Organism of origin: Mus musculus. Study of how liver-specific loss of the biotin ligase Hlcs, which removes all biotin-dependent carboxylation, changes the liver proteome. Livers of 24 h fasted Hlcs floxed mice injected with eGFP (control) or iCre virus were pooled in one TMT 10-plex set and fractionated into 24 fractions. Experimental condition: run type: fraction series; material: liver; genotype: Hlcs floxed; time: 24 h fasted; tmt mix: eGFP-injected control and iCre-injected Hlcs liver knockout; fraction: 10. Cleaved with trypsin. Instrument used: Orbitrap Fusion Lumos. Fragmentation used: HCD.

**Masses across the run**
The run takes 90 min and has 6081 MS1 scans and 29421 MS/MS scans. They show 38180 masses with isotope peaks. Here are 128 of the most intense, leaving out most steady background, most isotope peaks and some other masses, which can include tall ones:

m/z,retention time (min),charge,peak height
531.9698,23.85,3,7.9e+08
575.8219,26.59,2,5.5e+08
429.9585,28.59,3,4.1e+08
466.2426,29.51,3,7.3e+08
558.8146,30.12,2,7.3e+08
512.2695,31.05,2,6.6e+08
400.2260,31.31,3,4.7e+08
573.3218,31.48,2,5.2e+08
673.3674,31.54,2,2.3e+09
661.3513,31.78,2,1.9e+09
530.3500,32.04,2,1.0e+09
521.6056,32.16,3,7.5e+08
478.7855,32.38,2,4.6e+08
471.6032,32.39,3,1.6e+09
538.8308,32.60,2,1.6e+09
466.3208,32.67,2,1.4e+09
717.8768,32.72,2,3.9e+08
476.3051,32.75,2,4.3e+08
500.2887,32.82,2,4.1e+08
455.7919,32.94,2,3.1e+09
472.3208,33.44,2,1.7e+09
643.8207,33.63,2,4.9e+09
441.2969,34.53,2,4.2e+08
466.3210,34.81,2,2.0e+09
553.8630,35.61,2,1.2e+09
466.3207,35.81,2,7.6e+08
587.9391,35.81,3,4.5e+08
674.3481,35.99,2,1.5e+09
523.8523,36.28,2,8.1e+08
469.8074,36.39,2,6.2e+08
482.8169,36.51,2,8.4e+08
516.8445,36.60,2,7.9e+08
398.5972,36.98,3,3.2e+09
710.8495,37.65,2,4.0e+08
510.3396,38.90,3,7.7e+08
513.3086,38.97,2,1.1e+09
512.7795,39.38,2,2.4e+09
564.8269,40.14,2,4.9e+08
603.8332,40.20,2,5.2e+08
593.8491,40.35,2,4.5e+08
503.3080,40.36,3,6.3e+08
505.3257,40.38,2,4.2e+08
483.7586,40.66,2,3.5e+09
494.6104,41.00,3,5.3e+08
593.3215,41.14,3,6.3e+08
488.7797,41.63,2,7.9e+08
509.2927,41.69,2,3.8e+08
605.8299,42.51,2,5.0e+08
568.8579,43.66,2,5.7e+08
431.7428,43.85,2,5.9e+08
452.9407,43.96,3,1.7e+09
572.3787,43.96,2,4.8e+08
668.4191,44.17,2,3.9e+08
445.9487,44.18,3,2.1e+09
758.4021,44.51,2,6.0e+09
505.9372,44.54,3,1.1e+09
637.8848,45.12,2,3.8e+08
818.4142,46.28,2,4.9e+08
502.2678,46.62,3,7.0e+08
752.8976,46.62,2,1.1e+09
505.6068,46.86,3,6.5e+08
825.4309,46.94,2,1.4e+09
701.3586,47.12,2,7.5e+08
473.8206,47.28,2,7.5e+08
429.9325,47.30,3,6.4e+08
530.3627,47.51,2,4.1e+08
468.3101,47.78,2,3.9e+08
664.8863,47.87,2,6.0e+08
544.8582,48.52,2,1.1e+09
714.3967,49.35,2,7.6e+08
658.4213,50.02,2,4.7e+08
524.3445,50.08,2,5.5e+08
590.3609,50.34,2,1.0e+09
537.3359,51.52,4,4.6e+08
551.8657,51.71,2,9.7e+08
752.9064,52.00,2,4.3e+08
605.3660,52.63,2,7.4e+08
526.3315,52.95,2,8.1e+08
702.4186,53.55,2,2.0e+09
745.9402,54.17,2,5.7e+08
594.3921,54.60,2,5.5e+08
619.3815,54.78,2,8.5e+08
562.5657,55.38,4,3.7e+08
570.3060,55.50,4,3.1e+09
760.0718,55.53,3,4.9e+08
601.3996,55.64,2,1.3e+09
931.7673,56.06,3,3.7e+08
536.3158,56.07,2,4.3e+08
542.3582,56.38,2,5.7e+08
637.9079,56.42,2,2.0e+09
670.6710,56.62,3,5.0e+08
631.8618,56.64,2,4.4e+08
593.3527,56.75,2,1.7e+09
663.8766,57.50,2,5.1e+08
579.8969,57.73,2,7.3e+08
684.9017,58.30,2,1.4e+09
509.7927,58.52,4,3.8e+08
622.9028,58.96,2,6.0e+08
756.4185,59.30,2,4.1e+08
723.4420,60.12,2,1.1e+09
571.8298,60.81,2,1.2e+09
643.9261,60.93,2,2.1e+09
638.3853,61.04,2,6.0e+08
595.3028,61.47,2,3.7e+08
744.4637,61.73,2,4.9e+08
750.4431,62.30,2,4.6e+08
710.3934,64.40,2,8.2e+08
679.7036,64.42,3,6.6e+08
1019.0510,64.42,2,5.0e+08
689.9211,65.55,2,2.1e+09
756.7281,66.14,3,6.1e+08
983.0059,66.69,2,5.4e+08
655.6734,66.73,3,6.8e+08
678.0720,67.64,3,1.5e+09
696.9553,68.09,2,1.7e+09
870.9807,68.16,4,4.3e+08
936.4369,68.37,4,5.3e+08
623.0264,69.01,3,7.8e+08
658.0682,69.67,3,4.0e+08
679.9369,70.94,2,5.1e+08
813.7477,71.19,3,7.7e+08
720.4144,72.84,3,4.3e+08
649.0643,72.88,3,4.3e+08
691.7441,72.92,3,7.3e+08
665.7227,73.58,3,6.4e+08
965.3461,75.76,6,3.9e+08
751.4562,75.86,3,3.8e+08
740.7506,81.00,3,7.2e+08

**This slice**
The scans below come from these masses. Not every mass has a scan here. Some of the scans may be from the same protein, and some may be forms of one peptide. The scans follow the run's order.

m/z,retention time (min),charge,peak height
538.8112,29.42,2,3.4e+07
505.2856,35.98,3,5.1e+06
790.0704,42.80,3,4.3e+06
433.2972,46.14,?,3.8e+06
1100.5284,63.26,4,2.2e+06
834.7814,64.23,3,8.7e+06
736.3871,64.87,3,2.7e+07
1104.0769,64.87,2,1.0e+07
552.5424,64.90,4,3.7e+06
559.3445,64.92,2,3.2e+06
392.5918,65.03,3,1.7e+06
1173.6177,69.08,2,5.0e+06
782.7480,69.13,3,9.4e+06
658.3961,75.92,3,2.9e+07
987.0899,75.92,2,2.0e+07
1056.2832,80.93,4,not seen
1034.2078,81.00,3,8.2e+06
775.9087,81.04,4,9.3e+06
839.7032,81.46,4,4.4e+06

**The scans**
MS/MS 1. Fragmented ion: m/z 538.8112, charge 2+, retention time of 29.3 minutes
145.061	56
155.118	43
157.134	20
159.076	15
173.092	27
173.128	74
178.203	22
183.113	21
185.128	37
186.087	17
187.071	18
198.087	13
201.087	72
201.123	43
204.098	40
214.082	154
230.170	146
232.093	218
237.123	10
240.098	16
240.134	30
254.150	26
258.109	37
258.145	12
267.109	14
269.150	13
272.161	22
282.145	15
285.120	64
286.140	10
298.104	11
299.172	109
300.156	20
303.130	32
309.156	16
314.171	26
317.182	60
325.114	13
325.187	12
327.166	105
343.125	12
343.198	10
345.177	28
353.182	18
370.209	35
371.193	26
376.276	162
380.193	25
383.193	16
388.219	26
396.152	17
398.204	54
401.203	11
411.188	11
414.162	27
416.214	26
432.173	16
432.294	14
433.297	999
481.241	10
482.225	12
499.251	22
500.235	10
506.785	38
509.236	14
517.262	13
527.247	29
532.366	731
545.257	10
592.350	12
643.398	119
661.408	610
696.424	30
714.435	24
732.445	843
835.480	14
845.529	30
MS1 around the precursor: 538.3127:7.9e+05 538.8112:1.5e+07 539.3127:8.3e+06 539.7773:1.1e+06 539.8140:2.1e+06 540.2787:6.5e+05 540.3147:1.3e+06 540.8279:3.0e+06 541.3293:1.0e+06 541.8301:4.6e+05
Assignment: SGSIAEVGK(+229.16) 0.99
Fragment annotation:
433.30 y2
732.45 y5
532.37 y3
661.41 y4
232.09 b3
376.28 y1
214.08 b3-H2O
230.17 tag ion
643.40 y4-H2O
327.17 b4-H2O
173.13 SI-CO internal
201.09 AE internal
317.18 a4
145.06 b2
398.20 b5-H2O
201.12 SI internal
204.10 a3
185.13 IA internal
845.53 y6
240.13 GSI-H2O internal
527.25 b6-H2O
345.18 b4
173.09 AE-CO internal
388.22 a5
416.21 b5
314.17 IAE internal
254.15 SIA-H2O internal
714.44 y5-H2O
272.16 SIA internal
183.11 SI-H2O internal
157.13 IA-CO internal
300.16 AEV internal
282.15 AEV-H2O internal
517.26 a6
258.15 GSI internal
401.20 SIAE internal
286.14 EVG internal
545.26 b6

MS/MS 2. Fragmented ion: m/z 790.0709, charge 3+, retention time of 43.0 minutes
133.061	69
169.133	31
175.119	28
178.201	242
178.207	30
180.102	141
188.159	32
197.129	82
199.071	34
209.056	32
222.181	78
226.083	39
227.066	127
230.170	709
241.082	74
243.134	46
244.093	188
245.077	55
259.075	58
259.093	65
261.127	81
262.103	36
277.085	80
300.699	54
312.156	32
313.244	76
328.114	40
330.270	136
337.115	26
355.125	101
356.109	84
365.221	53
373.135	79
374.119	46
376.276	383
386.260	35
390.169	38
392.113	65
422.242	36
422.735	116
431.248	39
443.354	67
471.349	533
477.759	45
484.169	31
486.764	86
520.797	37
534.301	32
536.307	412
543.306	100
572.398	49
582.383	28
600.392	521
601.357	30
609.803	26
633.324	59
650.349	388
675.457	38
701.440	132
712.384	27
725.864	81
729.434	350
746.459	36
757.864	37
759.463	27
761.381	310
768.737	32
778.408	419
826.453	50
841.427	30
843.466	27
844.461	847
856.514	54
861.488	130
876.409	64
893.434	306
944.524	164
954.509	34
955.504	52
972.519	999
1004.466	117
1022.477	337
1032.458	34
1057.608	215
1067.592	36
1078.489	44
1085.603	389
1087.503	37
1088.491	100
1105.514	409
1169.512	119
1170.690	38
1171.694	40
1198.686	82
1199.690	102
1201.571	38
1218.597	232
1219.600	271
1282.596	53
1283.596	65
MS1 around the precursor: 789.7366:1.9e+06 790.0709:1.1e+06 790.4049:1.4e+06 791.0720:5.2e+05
Assignment: no reliable match

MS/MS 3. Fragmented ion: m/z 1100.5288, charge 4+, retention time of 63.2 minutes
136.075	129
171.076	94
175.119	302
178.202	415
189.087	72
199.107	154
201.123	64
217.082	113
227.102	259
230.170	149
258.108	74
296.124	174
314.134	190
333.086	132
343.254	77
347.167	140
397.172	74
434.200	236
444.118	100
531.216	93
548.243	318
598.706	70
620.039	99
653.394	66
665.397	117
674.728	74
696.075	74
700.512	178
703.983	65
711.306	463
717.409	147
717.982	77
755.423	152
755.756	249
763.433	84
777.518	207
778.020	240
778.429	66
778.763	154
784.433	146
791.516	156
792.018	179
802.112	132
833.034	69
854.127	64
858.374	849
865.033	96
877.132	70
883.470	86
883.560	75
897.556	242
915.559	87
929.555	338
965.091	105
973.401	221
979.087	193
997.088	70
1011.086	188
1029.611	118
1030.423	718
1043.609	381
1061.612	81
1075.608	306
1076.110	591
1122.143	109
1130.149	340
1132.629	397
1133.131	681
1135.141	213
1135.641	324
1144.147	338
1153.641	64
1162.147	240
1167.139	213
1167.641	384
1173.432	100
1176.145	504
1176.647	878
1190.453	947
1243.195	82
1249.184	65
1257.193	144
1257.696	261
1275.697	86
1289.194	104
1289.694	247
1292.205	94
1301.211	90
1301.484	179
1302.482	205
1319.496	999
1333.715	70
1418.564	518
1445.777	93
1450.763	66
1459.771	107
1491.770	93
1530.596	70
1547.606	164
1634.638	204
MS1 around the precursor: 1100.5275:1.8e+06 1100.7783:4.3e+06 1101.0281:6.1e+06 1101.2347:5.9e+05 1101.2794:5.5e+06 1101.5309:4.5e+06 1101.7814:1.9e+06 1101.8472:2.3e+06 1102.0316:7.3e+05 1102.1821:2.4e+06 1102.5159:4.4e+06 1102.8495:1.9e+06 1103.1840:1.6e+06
Assignment: (+229.16)-IK(+229.16)PTRPLGLFM(+15.99)EYENSPESTSEVEC(+57.02)GDFYNSGDR 0.99
Fragment annotation:
1319.50 y11
1190.45 y10
1176.65 b16²⁺ M+1
858.37 y7
1030.42 y9
1133.13 b15²⁺ M+1
1076.11 b14²⁺ M+1
1418.56 y12
1176.15 b16²⁺
711.31 y6
1132.63 b15²⁺
1167.64 b16-NH3²⁺
929.56 b12²⁺
548.24 y5
1075.61 b14²⁺
175.12 y1
227.10 PE internal
755.76 b15³⁺ M+1
1289.69 b18²⁺ M+1
434.20 y4
973.40 y8
1167.14 b16-H2O²⁺
1302.48 y11-H2O M+1
1634.64 y14
314.13 SPE internal
1011.09 b13²⁺
792.02 b10²⁺ M+1
1301.48 y11-H2O
700.51 b2
296.12 SPE-H2O internal
1547.61 y13
791.52 b10²⁺
199.11 PT internal
755.42 b15³⁺
230.17 tag ion
717.41 b14³⁺
784.43 b16³⁺
347.17 y3
333.09 C(+57.02)GD internal
136.08 imm(Y)
217.08 ES internal
1289.19 b18²⁺
1173.43 y10-NH3
620.04 b12³⁺
865.03 b11²⁺
171.08 ST-H2O internal
531.22 y5-NH3
717.98 b9²⁺
343.25 b1
189.09 ST internal

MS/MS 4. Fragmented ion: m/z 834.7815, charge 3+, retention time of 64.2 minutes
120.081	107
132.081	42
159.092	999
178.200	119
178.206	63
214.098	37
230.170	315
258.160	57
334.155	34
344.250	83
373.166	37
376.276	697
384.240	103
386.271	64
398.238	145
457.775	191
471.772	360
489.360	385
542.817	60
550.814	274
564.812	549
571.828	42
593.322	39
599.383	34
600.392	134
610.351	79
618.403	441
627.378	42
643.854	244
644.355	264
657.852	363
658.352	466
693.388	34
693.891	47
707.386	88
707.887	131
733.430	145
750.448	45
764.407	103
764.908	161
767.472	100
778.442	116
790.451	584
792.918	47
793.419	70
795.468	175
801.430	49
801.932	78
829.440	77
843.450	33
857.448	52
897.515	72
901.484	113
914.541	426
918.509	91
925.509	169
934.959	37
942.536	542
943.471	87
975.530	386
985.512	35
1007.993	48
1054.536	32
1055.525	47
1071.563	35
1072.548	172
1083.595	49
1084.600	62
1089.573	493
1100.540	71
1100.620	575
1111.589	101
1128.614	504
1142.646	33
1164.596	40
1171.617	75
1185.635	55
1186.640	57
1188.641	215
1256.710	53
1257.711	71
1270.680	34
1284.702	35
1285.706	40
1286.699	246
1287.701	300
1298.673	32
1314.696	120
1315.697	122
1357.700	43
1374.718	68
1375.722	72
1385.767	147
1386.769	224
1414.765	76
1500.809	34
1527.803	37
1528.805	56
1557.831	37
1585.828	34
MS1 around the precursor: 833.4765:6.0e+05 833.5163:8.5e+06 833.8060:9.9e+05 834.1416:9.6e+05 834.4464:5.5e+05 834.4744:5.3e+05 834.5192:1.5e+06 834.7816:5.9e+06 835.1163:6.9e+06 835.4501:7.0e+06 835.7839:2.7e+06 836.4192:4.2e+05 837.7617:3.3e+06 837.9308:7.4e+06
Assignment: (+229.16)-RGPSPAFWWVNGQGDEIK(+229.16) 0.99
Fragment annotation:
159.09 imm(W)
376.28 y1
790.45 y5
1100.62 a8
564.81 b8²⁺
942.54 b7
1128.61 b8
1089.57 y8
658.35 b9²⁺ M+1
618.40 y3
914.54 a7
975.53 y7
489.36 y2
657.85 b9²⁺
471.77 b7²⁺
230.17 tag ion
1287.70 a9 M+1
1286.70 a9
1188.64 y9
795.47 b6
1072.55 y8-NH3
925.51 b7-NH3
764.91 b11²⁺ M+1
733.43 y4
398.24 b6²⁺
600.39 y3-H2O
707.89 b10²⁺ M+1
1315.70 b9 M+1
1314.70 b9
778.44 b6-NH3
901.48 y6-NH3
120.08 imm(F)
764.41 b11²⁺
1111.59 b8-NH3
767.47 a6
918.51 y6
707.39 b10²⁺
610.35 b4-NH3
1171.62 y9-NH3
1375.72 y10 M+1
793.42 b12²⁺ M+1
1374.72 y10
386.27 b1
1528.81 b11 M+1
1055.53 b17-NH3²⁺
792.92 b12²⁺
1357.70 y10-NH3
627.38 b4
373.17 WW internal
1527.80 b11
1071.56 y8-H2O
599.38 a4
334.16 FW internal

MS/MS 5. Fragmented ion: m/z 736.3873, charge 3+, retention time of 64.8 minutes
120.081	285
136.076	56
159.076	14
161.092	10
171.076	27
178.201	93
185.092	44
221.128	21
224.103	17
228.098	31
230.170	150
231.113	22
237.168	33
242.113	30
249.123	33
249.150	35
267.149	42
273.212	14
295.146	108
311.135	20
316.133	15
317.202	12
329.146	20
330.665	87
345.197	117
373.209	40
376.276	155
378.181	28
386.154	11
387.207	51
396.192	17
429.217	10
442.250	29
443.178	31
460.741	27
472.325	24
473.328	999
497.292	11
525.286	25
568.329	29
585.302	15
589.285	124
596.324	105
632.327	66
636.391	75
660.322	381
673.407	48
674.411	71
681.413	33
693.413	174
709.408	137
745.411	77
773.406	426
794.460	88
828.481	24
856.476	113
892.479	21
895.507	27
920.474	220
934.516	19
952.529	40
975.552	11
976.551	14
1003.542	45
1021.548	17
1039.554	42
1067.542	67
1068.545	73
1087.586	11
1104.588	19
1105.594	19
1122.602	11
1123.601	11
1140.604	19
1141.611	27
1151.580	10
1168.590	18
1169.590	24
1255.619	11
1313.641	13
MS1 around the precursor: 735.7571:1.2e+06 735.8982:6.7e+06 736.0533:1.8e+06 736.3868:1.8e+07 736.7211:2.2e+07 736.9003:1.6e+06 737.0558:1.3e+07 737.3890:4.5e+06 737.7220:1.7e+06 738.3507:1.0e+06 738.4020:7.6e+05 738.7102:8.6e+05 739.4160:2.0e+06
Assignment: (+229.16)-DPM(+15.99)AIFFTSGTTGYPK(+229.16) 0.99
Fragment annotation:
473.33 y2
773.41 b5
660.32 b4
120.08 imm(F)
920.47 b6
693.41 y4
376.28 y1
230.17 tag ion
709.41 b5-CH4SO
589.29 b3
345.20 b1
856.48 b6-CH4SO
295.15 FF internal
596.32 b4-CH4SO
794.46 y5
745.41 a5
636.39 y3
1068.55 b7 M+1
1067.54 b7
632.33 a4
136.08 imm(Y)
1003.54 b7-CH4SO
1039.55 y8
267.15 FF-CO internal
952.53 y7
249.12 FT internal
237.17 y2²⁺
442.25 b2
378.18 FFT-H2O internal
895.51 y6
525.29 b3-CH4SO
1169.59 b8 M+1
231.11 FT-H2O internal
892.48 a6
221.13 FT-CO internal
1105.59 b8-CH4SO M+1
934.52 y7-H2O
1104.59 b8-CH4SO
1140.60 y9
1168.59 b8
396.19 FFT internal
1021.55 y8-H2O
316.13 PM(+15.99)A internal
159.08 GT internal
317.20 a1
1123.60 y9-H2O M+1
1122.60 y9-H2O
1255.62 b9
429.22 PM(+15.99)AI internal

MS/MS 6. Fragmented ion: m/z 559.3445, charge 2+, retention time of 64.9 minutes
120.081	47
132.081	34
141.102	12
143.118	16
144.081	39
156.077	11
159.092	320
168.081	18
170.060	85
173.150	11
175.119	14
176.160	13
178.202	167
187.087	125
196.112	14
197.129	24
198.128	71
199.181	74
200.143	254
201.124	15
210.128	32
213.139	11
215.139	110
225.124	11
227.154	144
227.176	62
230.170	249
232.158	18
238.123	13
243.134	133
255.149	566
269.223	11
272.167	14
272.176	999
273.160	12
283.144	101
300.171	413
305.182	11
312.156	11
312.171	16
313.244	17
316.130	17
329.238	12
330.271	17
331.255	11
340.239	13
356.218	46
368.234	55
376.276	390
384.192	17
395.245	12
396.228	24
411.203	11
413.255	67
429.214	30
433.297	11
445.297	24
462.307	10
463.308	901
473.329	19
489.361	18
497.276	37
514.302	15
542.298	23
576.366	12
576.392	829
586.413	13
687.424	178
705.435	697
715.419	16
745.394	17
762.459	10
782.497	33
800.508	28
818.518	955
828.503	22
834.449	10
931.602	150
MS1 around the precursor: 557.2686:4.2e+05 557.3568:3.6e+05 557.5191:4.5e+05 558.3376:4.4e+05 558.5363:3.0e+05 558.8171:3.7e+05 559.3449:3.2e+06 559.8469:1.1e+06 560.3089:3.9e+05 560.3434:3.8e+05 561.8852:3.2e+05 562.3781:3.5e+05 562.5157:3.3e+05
Assignment: WLLELSK(+229.16) 0.99
Fragment annotation:
272.18 a2
818.52 y5
463.31 y2
576.39 y3
705.44 y4
300.17 b2
376.28 y1
159.09 imm(W)
230.17 tag ion
687.42 y4-H2O
931.60 y6
243.13 LE internal
215.14 LE-CO internal
199.18 LL-CO internal
413.26 b3
227.18 LL internal
356.22 LLE internal
800.51 y5-H2O
445.30 y2-H2O
542.30 b4
201.12 LS internal
514.30 a4
395.25 b3-H2O
225.12 LE-H2O internal

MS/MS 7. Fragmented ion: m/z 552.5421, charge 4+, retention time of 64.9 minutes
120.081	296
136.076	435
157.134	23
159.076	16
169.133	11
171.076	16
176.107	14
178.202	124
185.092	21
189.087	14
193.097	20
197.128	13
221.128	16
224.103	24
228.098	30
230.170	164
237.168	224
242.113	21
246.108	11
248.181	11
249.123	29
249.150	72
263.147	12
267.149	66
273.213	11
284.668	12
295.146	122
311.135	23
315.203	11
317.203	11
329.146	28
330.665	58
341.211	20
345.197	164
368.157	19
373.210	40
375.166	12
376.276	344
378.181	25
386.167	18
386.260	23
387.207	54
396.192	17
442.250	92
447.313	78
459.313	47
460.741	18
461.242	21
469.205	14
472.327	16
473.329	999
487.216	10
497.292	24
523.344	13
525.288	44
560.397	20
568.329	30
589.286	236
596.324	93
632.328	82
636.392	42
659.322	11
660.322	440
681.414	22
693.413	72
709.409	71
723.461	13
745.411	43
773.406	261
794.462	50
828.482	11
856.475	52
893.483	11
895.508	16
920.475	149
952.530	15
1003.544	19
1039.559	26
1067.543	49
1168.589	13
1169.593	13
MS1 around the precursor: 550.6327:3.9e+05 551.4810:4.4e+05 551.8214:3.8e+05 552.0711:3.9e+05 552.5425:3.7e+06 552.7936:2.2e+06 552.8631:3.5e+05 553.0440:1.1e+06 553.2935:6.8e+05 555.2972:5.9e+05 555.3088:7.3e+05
Same neutral mass as scan 5, in a different charge state and at about the same time. Shared peaks include that scan's y2, y2²⁺, y3, y4, y5, y6, y7 and y8.
Assignment: (+229.16)-DPM(+15.99)AIFFTSGTTGYPK(+229.16) 0.99
Fragment annotation:
473.33 y2
660.32 b4
136.08 imm(Y)
376.28 y1
120.08 imm(F)
773.41 b5
589.29 b3
237.17 y2²⁺
345.20 b1
230.17 tag ion
920.48 b6
295.15 FF internal
596.32 b4-CH4SO
442.25 b2
632.33 a4
693.41 y4
709.41 b5-CH4SO
267.15 FF-CO internal
856.48 b6-CH4SO
794.46 y5
1067.54 b7
525.29 b3-CH4SO
745.41 a5
636.39 y3
228.10 TSG-H2O internal
249.12 FT internal
1039.56 y8
378.18 FFT-H2O internal
1003.54 b7-CH4SO
396.19 FFT internal
171.08 TS-H2O internal
159.08 GT internal
895.51 y6
221.13 FT-CO internal
952.53 y7
189.09 TS internal
1169.59 b8 M+1
1168.59 b8
317.20 a1
246.11 TSG internal

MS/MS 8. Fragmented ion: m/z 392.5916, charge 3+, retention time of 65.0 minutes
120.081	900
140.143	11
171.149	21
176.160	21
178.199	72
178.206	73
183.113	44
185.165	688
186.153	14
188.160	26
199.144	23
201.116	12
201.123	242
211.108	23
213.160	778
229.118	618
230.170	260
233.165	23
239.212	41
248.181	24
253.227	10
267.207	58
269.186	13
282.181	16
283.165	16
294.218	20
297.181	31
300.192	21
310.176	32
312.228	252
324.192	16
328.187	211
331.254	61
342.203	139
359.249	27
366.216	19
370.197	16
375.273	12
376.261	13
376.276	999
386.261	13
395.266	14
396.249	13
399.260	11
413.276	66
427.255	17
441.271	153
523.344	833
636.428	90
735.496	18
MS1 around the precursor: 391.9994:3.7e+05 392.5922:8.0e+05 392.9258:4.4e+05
Assignment: VIVEVLFK(+229.16) 0.99
Fragment annotation:
376.28 y1
120.08 imm(F)
523.34 y2
213.16 b2
185.17 a2
229.12 VE internal
230.17 tag ion
312.23 b3
201.12 VE-CO internal
328.19 VEV internal
441.27 b4
342.20 IVE internal
636.43 y3
413.28 a4
310.18 VEV-H2O internal
359.25 y1-NH3
211.11 VE-H2O internal
294.22 b3-H2O
735.50 y4
324.19 IVE-H2O internal

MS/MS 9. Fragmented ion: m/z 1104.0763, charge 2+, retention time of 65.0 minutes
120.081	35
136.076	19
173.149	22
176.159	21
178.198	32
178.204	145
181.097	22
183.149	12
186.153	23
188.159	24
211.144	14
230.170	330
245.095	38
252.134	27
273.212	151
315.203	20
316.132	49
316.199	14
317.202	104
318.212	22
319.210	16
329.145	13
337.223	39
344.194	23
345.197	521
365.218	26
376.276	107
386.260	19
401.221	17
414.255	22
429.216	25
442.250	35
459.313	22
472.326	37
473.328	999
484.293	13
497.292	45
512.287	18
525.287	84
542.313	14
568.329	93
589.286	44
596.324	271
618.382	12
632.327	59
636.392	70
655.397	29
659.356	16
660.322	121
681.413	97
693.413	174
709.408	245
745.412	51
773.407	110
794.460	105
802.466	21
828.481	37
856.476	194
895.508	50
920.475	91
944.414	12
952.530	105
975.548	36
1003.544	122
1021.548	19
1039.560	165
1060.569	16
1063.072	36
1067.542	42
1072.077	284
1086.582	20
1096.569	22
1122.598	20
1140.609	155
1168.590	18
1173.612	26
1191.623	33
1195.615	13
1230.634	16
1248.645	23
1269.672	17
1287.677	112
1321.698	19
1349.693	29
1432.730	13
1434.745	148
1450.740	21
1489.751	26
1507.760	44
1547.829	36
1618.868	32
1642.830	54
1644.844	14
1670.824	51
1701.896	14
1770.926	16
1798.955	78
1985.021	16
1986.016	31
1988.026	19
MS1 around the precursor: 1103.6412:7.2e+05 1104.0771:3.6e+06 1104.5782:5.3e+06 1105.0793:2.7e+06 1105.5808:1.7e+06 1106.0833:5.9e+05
Same neutral mass as scan 7, at another charge and at about the same time. The peaks in common include that scan's y1, y2, y3, y4, y5, y6, y7 and y8.
Assignment: (+229.16)-DPM(+15.99)AIFFTSGTTGYPK(+229.16) 0.99
Fragment annotation:
473.33 y2
345.20 b1
230.17 tag ion
1072.08 parent-CH4SO²⁺
596.32 b4-CH4SO
709.41 b5-CH4SO
856.48 b6-CH4SO
693.41 y4
1039.56 y8
1140.61 y9
1434.75 y11
1003.54 b7-CH4SO
660.32 b4
1287.68 y10
773.41 b5
376.28 y1
952.53 y7
794.46 y5
317.20 a1
920.48 b6
525.29 b3-CH4SO
1798.96 y15-CH4SO
636.39 y3
632.33 a4
745.41 a5
1670.82 b14-CH4SO
895.51 y6
316.13 PM(+15.99)A internal
589.29 b3
1507.76 b13-CH4SO
1067.54 b7
245.10 PM(+15.99) internal
1547.83 y12
442.25 b2
120.08 imm(F)
1191.62 b9-CH4SO
1618.87 y13
1349.69 b11-CH4SO
429.22 PM(+15.99)AI internal
1248.65 b10-CH4SO
414.26 a2
1450.74 b12-CH4SO
1122.60 y9-H2O
136.08 imm(Y)
1021.55 y8-H2O
1168.59 b8
1269.67 y10-H2O
1701.90 y14-CH4SO
618.38 y3-H2O

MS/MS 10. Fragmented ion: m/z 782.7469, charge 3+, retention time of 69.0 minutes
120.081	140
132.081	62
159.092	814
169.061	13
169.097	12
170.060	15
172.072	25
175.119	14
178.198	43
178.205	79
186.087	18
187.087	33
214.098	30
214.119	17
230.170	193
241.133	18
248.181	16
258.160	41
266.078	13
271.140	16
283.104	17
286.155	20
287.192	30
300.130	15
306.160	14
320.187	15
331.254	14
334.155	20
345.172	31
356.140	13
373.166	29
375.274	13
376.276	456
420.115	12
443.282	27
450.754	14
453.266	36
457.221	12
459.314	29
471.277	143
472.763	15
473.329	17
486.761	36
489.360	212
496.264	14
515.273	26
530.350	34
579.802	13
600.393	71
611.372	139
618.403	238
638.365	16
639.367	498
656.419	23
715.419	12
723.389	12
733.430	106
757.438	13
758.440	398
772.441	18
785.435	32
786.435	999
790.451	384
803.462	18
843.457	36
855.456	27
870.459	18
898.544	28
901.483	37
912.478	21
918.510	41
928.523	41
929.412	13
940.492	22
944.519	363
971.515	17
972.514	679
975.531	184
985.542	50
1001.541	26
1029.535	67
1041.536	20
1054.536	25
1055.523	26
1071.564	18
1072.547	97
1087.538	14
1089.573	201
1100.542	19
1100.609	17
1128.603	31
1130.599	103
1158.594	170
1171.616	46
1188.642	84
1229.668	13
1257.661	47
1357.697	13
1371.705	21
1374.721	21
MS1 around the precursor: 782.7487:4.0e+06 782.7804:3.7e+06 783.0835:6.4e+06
Compared with scan 4, the neutral mass is about 156.10 Da lighter. Shared peaks include scan 4's y3, y4, y5, y6, y7, y8, y9 and y10. Moved by the same mass: scan 4's b4 to 471.28 (b3 here), b6 to 639.37 (b5 here), b7 to 786.44 (b6 here), b8 to 972.51 (b7 here), b9 to 1158.59 (b8 here).
Assignment: (+229.16)-GPSPAFWWVNGQGDEIK(+229.16) 0.99
Fragment annotation:
786.44 b6
159.09 imm(W)
972.51 b7
639.37 b5
376.28 y1
758.44 a6
790.45 y5
944.52 a7
618.40 y3
489.36 y2
1089.57 y8
230.17 tag ion
975.53 y7
1158.59 b8
471.28 b3
120.08 imm(F)
611.37 a5
733.43 y4
1130.60 a8
1072.55 y8-NH3
1188.64 y9
600.39 y3-H2O
1257.66 b9
1171.62 y9-NH3
258.16 WV-CO internal
918.51 y6
901.48 y6-NH3
453.27 b3-H2O
345.17 WW-CO internal
287.19 b1
373.17 WW internal
443.28 a3
172.07 NG internal
1374.72 y10
1371.71 b10
334.16 FW internal
286.16 WV internal
186.09 GQ internal
1071.56 y8-H2O
772.44 y5-H2O
214.12 VN internal
271.14 VNG internal
300.13 NGQ internal
450.75 y6-H2O²⁺
306.16 FW-CO internal
1229.67 a9
1357.70 y10-NH3
169.10 PA internal
457.22 WVNG internal
715.42 y4-H2O

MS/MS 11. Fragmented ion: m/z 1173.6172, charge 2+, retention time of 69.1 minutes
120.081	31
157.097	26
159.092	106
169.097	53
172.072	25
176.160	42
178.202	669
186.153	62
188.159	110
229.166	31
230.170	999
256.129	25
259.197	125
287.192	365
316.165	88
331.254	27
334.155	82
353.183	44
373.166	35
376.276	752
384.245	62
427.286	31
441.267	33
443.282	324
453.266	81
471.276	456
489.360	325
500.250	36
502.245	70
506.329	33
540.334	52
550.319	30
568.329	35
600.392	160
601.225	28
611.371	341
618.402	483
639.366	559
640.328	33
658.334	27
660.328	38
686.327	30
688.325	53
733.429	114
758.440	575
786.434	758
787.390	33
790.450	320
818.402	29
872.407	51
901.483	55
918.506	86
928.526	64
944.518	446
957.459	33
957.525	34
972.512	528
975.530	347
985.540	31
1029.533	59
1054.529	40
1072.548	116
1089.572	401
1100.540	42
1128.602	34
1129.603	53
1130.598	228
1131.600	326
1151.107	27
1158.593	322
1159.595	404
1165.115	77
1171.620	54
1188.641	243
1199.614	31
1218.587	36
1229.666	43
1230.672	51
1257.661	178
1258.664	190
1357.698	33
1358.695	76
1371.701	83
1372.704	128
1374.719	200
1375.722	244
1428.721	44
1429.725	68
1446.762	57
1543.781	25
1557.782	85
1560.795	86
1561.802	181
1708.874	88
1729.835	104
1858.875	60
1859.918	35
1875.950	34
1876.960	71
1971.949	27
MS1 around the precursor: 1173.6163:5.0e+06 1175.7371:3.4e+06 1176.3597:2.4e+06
The same neutral mass as scan 10, at another charge and at about the same time. The peaks in common include that scan's y3, y4, y5, y6, y7, y8, y9 and y10.
Assignment: (+229.16)-GPSPAFWWVNGQGDEIK(+229.16) 0.99
Fragment annotation:
230.17 tag ion
786.43 b6
376.28 y1
758.44 a6
639.37 b5
972.51 b7
618.40 y3
471.28 b3
944.52 a7
1159.60 b8 M+1
1089.57 y8
287.19 b1
975.53 y7
611.37 a5
489.36 y2
443.28 a3
1158.59 b8
790.45 y5
1375.72 y10 M+1
1188.64 y9
1130.60 a8
1374.72 y10
1258.66 b9 M+1
1257.66 b9
600.39 y3-H2O
1372.70 b10 M+1
259.20 a1
1072.55 y8-NH3
733.43 y4
159.09 imm(W)
316.17 PAF internal
918.51 y6
1560.80 y11
1371.70 b10
334.16 FW internal
453.27 b3-H2O
1876.96 y14 M+1
502.25 PAFW internal
1429.73 b11 M+1
384.25 b2
901.48 y6-NH3
1171.62 y9-NH3
688.33 PAFWW internal
169.10 PA internal
540.33 a4
1230.67 a9 M+1
1428.72 b11
353.18 PSPA internal
1229.67 a9
500.25 PSPAF internal
568.33 b4
373.17 WW internal
957.53 y7-H2O
1875.95 y14
1357.70 y10-NH3
787.39 PAFWWV internal
120.08 imm(F)
686.33 PSPAFW internal
550.32 b4-H2O
1543.78 y11-NH3
256.13 SPA internal
172.07 NG internal

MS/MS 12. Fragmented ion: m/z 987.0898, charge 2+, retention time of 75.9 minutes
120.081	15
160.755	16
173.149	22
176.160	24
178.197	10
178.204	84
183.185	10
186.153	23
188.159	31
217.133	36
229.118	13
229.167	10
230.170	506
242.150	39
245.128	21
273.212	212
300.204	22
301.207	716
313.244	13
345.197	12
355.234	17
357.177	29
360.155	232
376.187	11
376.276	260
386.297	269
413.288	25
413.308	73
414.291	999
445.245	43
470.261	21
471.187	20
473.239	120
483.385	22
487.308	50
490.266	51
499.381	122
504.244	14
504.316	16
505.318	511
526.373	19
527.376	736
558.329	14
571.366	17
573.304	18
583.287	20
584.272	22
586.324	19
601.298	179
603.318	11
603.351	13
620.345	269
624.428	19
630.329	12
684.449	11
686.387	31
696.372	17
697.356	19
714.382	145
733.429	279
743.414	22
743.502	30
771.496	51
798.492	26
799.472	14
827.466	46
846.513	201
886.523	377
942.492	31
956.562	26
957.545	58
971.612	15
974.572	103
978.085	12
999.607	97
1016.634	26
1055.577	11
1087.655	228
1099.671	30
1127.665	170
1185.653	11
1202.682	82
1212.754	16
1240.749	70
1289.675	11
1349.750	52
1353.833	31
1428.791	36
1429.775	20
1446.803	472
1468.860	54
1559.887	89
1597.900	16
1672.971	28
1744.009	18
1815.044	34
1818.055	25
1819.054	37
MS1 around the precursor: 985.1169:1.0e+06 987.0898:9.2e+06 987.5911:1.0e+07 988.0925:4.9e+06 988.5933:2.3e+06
Assignment: (+229.16)-AILPFDLQIIDEK(+229.16) 0.99
Fragment annotation:
414.29 b2
527.38 b3
301.21 b1
505.32 y2
230.17 tag ion
1446.80 y10
886.52 b6
733.43 y4
620.35 y3
386.30 a2
376.28 y1
360.16 PFD internal
1087.66 y7
273.21 a1
846.51 y5
601.30 PFDLQ internal
1127.67 b8
714.38 PFDLQI internal
499.38 a3
473.24 LPFD internal
974.57 y6
999.61 b7
1559.89 y11
1202.68 y8
1240.75 b9
957.55 y6-NH3
1468.86 b11
1349.75 y9
771.50 b5
487.31 y2-H2O
242.15 LQ internal
1428.79 y10-H2O
217.13 PF-CO internal
1353.83 b10
743.50 a5
1099.67 a8
357.18 DLQ internal
1672.97 y12
956.56 y6-H2O
245.13 PF internal
470.26 DLQI internal
1429.78 y10-NH3
624.43 b4
355.23 LQI internal
1212.75 a9
1597.90 b12
971.61 a7
120.08 imm(F)
504.24 FDLQ internal
229.12 DL internal
978.09 parent-H2O²⁺
1185.65 y8-NH3
376.19 FDL internal
603.32 y3-NH3

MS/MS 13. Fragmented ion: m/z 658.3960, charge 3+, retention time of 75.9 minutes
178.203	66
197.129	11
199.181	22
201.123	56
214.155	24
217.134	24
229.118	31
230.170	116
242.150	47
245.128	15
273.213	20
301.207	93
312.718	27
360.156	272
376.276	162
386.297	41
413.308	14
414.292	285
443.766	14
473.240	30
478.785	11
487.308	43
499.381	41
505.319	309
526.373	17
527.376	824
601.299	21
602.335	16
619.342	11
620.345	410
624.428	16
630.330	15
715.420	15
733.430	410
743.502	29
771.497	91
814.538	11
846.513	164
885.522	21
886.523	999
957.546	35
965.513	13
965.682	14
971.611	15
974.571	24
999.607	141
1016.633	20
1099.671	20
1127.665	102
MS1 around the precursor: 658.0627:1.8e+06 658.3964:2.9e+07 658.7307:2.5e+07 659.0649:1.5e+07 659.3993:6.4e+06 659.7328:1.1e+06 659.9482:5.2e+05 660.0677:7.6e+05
Same neutral mass as scan 12, at another charge and at about the same time. Shared peaks include scan 12's b7, b8, y1, y2, y3, y4, y5 and y6.
Assignment: (+229.16)-AILPFDLQIIDEK(+229.16) 0.99
Fragment annotation:
886.52 b6
527.38 b3
620.35 y3
733.43 y4
505.32 y2
414.29 b2
360.16 PFD internal
846.51 y5
376.28 y1
999.61 b7
230.17 tag ion
1127.67 b8
301.21 b1
771.50 b5
201.12 DL-CO internal
242.15 LQ internal
487.31 y2-H2O
499.38 a3
386.30 a2
957.55 y6-NH3
229.12 DL internal
473.24 LPFD internal
743.50 a5
974.57 y6
217.13 PF-CO internal
214.16 LQ-CO internal
601.30 PFDLQ internal
1099.67 a8
273.21 a1
602.34 y3-H2O
624.43 b4
715.42 y4-H2O
971.61 a7
245.13 PF internal
478.79 y6-H2O²⁺

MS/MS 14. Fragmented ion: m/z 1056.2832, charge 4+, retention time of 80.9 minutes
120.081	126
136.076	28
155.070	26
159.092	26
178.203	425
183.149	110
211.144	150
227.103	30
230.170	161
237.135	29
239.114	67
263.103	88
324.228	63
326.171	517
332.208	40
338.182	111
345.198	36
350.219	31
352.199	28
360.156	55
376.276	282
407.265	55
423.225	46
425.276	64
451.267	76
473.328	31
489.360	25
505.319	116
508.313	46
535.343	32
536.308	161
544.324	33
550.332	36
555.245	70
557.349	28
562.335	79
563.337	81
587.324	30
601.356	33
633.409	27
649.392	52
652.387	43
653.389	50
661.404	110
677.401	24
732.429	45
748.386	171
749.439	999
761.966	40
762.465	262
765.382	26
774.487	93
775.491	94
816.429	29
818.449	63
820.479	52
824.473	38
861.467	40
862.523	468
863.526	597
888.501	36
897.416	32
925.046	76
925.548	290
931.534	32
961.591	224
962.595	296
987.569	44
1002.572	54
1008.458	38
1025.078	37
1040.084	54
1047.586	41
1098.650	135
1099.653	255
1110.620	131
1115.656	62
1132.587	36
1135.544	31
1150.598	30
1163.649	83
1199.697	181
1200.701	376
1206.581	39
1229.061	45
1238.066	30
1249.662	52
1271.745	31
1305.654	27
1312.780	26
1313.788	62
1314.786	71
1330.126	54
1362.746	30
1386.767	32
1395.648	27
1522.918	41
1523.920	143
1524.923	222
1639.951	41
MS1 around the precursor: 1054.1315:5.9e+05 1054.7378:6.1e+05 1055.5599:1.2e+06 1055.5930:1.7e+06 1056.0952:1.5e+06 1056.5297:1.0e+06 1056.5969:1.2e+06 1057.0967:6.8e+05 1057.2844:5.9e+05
Assignment: (+229.16)-DSYGASSPWC(+57.02)DYQLRPNFTIAMVVAPELFTAEK(+229.16) 0.90
Fragment annotation:
376.28 y1
230.17 tag ion
120.08 imm(F)
505.32 y2
1163.65 y8
1330.13 b21²⁺
1229.06 b19-H2O²⁺
1008.46 b15²⁺
824.47 y5
345.20 b1
897.42 b7
1238.07 b19²⁺
136.08 imm(Y)
1395.65 b22²⁺
159.09 imm(W)
677.40 y4

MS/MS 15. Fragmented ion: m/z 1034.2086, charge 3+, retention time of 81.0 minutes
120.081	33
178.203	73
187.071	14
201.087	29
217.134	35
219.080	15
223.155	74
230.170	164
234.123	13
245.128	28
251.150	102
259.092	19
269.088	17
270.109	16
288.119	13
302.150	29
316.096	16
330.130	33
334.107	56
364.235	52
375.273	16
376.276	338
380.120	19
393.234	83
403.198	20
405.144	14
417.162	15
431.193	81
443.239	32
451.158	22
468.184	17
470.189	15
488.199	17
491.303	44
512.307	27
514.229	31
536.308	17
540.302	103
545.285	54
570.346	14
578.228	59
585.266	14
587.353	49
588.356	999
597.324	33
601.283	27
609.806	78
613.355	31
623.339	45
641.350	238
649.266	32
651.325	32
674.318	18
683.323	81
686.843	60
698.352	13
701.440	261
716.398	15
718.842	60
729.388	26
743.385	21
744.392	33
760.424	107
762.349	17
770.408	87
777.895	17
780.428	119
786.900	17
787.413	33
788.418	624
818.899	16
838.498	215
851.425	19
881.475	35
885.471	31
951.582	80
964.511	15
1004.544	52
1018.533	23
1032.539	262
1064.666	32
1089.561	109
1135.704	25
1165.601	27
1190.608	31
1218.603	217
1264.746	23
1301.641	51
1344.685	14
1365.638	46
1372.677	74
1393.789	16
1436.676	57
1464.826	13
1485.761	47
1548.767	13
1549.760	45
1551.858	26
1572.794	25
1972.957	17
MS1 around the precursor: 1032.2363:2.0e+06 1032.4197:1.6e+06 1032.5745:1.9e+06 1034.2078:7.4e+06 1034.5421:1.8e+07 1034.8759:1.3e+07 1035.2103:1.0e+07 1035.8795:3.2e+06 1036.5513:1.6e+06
Assignment: (+229.16)-YFTFPFGEM(+15.99)ALSAEEALIHLPDK(+229.16) 0.99
Fragment annotation:
588.36 y3
788.42 b4
376.28 y1
1032.54 b6
701.44 y4
641.35 b3
1218.60 b8
838.50 y5
230.17 tag ion
1089.56 b7
760.42 a4
540.30 b2
251.15 IH internal
770.41 b4-H2O
393.23 b1
431.19 PFGE internal
951.58 y6
1372.68 b10-CH4SO
223.16 IH-CO internal
578.23 PFGEM(+15.99) internal
1436.68 b10
334.11 GEM(+15.99) internal
1004.54 a6
364.24 LIH internal
1301.64 b9-CH4SO
1485.76 b11-CH4SO
1365.64 b9
623.34 b3-H2O
1549.76 b11
491.30 y2
217.13 FP-CO internal
330.13 AEE internal
120.08 imm(F)
1064.67 y7
649.27 PFGEM(+15.99)A internal
1190.61 a8
613.36 a3
885.47 b5
201.09 AE internal
302.15 PFG internal
245.13 FP internal
512.31 a2
1551.86 y12
1572.79 b12-CH4SO
1135.70 y8
1264.75 y9
259.09 EE internal
1972.96 b16-CH4SO
1393.79 y10
316.10 GEM(+15.99)-H2O internal
270.11 SAE-H2O internal
417.16 SAEE internal
219.08 M(+15.99)A internal
405.14 GEM(+15.99)A internal
187.07 GE internal
570.35 y3-H2O
1464.83 y11
288.12 SAE internal

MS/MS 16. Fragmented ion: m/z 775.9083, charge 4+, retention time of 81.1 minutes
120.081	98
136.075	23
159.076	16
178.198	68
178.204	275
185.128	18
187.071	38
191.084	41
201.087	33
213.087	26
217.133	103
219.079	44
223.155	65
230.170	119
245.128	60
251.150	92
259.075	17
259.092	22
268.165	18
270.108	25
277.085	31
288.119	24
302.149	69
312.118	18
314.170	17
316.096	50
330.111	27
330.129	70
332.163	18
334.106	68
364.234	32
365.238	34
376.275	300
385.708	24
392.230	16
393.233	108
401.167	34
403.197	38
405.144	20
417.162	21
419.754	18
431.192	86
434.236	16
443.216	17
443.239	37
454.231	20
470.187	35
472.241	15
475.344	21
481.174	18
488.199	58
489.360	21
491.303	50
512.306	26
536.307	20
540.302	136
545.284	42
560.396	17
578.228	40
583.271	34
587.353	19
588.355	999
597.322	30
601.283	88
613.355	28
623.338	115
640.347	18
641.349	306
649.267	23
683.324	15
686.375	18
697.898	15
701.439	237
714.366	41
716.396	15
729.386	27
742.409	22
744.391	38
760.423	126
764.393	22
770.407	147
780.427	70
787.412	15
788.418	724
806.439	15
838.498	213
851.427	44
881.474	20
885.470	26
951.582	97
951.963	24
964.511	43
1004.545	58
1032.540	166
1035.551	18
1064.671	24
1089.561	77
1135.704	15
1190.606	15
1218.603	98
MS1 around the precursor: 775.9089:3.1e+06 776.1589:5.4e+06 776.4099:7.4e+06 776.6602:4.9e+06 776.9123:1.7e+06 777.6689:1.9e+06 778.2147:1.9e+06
Same neutral mass as scan 15, in a different charge state and at about the same time. Shared peaks include that scan's y1, y2, y3, y4, y5, y6, y7 and y8.
Assignment: (+229.16)-YFTFPFGEM(+15.99)ALSAEEALIHLPDK(+229.16) 0.99
Fragment annotation:
588.36 y3
788.42 b4
641.35 b3
376.28 y1
701.44 y4
838.50 y5
1032.54 b6
770.41 b4-H2O
540.30 b2
760.42 a4
230.17 tag ion
623.34 b3-H2O
393.23 b1
217.13 FP-CO internal
120.08 imm(F)
1218.60 b8
951.58 y6
251.15 IH internal
431.19 PFGE internal
1089.56 b7
330.13 AEE internal
302.15 PFG internal
334.11 GEM(+15.99) internal
223.16 IH-CO internal
245.13 FP internal
1004.55 a6
491.30 y2
316.10 GEM(+15.99)-H2O internal
219.08 M(+15.99)A internal
191.08 M(+15.99)A-CO internal
578.23 PFGEM(+15.99) internal
187.07 GE internal
365.24 a1
401.17 AEEA internal
201.09 AE internal
364.23 LIH internal
277.09 EM(+15.99) internal
613.36 a3
512.31 a2
885.47 b5
213.09 PD internal
270.11 SAE-H2O internal
1064.67 y7
288.12 SAE internal
649.27 PFGEM(+15.99)A internal
136.08 imm(Y)
259.09 EE internal
417.16 SAEE internal
405.14 GEM(+15.99)A internal
481.17 FGEM(+15.99) internal
419.75 y5²⁺
185.13 AL internal
332.16 M(+15.99)AL internal
312.12 AEE-H2O internal
259.08 EM(+15.99)-H2O internal
314.17 EAL internal
443.22 EEAL internal
159.08 SA internal
1190.61 a8
1135.70 y8

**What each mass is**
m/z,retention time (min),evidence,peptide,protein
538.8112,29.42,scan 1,SGSIAEVGK(+229.16),Agl
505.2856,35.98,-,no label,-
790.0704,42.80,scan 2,no label,-
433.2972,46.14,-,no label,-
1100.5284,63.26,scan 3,(+229.16)-IK(+229.16)PTRPLGLFM(+15.99)EYENSPESTSEVEC(+57.02)GDFYNSGDR,Acsm1
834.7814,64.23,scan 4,(+229.16)-RGPSPAFWWVNGQGDEIK(+229.16),Acsm1
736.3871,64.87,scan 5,(+229.16)-DPM(+15.99)AIFFTSGTTGYPK(+229.16),Acsm1
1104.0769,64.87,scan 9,(+229.16)-DPM(+15.99)AIFFTSGTTGYPK(+229.16),Acsm1
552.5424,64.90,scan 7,(+229.16)-DPM(+15.99)AIFFTSGTTGYPK(+229.16),Acsm1
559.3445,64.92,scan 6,WLLELSK(+229.16),Agl
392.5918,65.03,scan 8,VIVEVLFK(+229.16),Acsm1
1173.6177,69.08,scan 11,(+229.16)-GPSPAFWWVNGQGDEIK(+229.16),Acsm1
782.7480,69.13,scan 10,(+229.16)-GPSPAFWWVNGQGDEIK(+229.16),Acsm1
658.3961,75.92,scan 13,(+229.16)-AILPFDLQIIDEK(+229.16),Acsm1
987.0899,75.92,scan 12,(+229.16)-AILPFDLQIIDEK(+229.16),Acsm1
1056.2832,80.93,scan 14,(+229.16)-DSYGASSPWC(+57.02)DYQLRPNFTIAMVVAPELFTAEK(+229.16),Agl
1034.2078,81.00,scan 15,(+229.16)-YFTFPFGEM(+15.99)ALSAEEALIHLPDK(+229.16),Agl
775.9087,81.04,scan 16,(+229.16)-YFTFPFGEM(+15.99)ALSAEEALIHLPDK(+229.16),Agl
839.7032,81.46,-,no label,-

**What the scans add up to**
- Scans 1, 6, 14, 15 and 16: 4 peptides of Glycogen debranching enzyme (Agl, F8VPN4). These scans cover residues 429-451, 978-986, 1296-1302 and 1364-1396 of its 1532 residues.
- Scans 3, 4, 5, 7, 8, 9, 10, 11, 12 and 13: 6 peptides of Acyl-coenzyme A synthetase ACSM1, mitochondrial (Acsm1, Q91VA0). These scans cover residues 64-81, 215-230, 297-304, 388-400 and 416-449 of its 573 residues.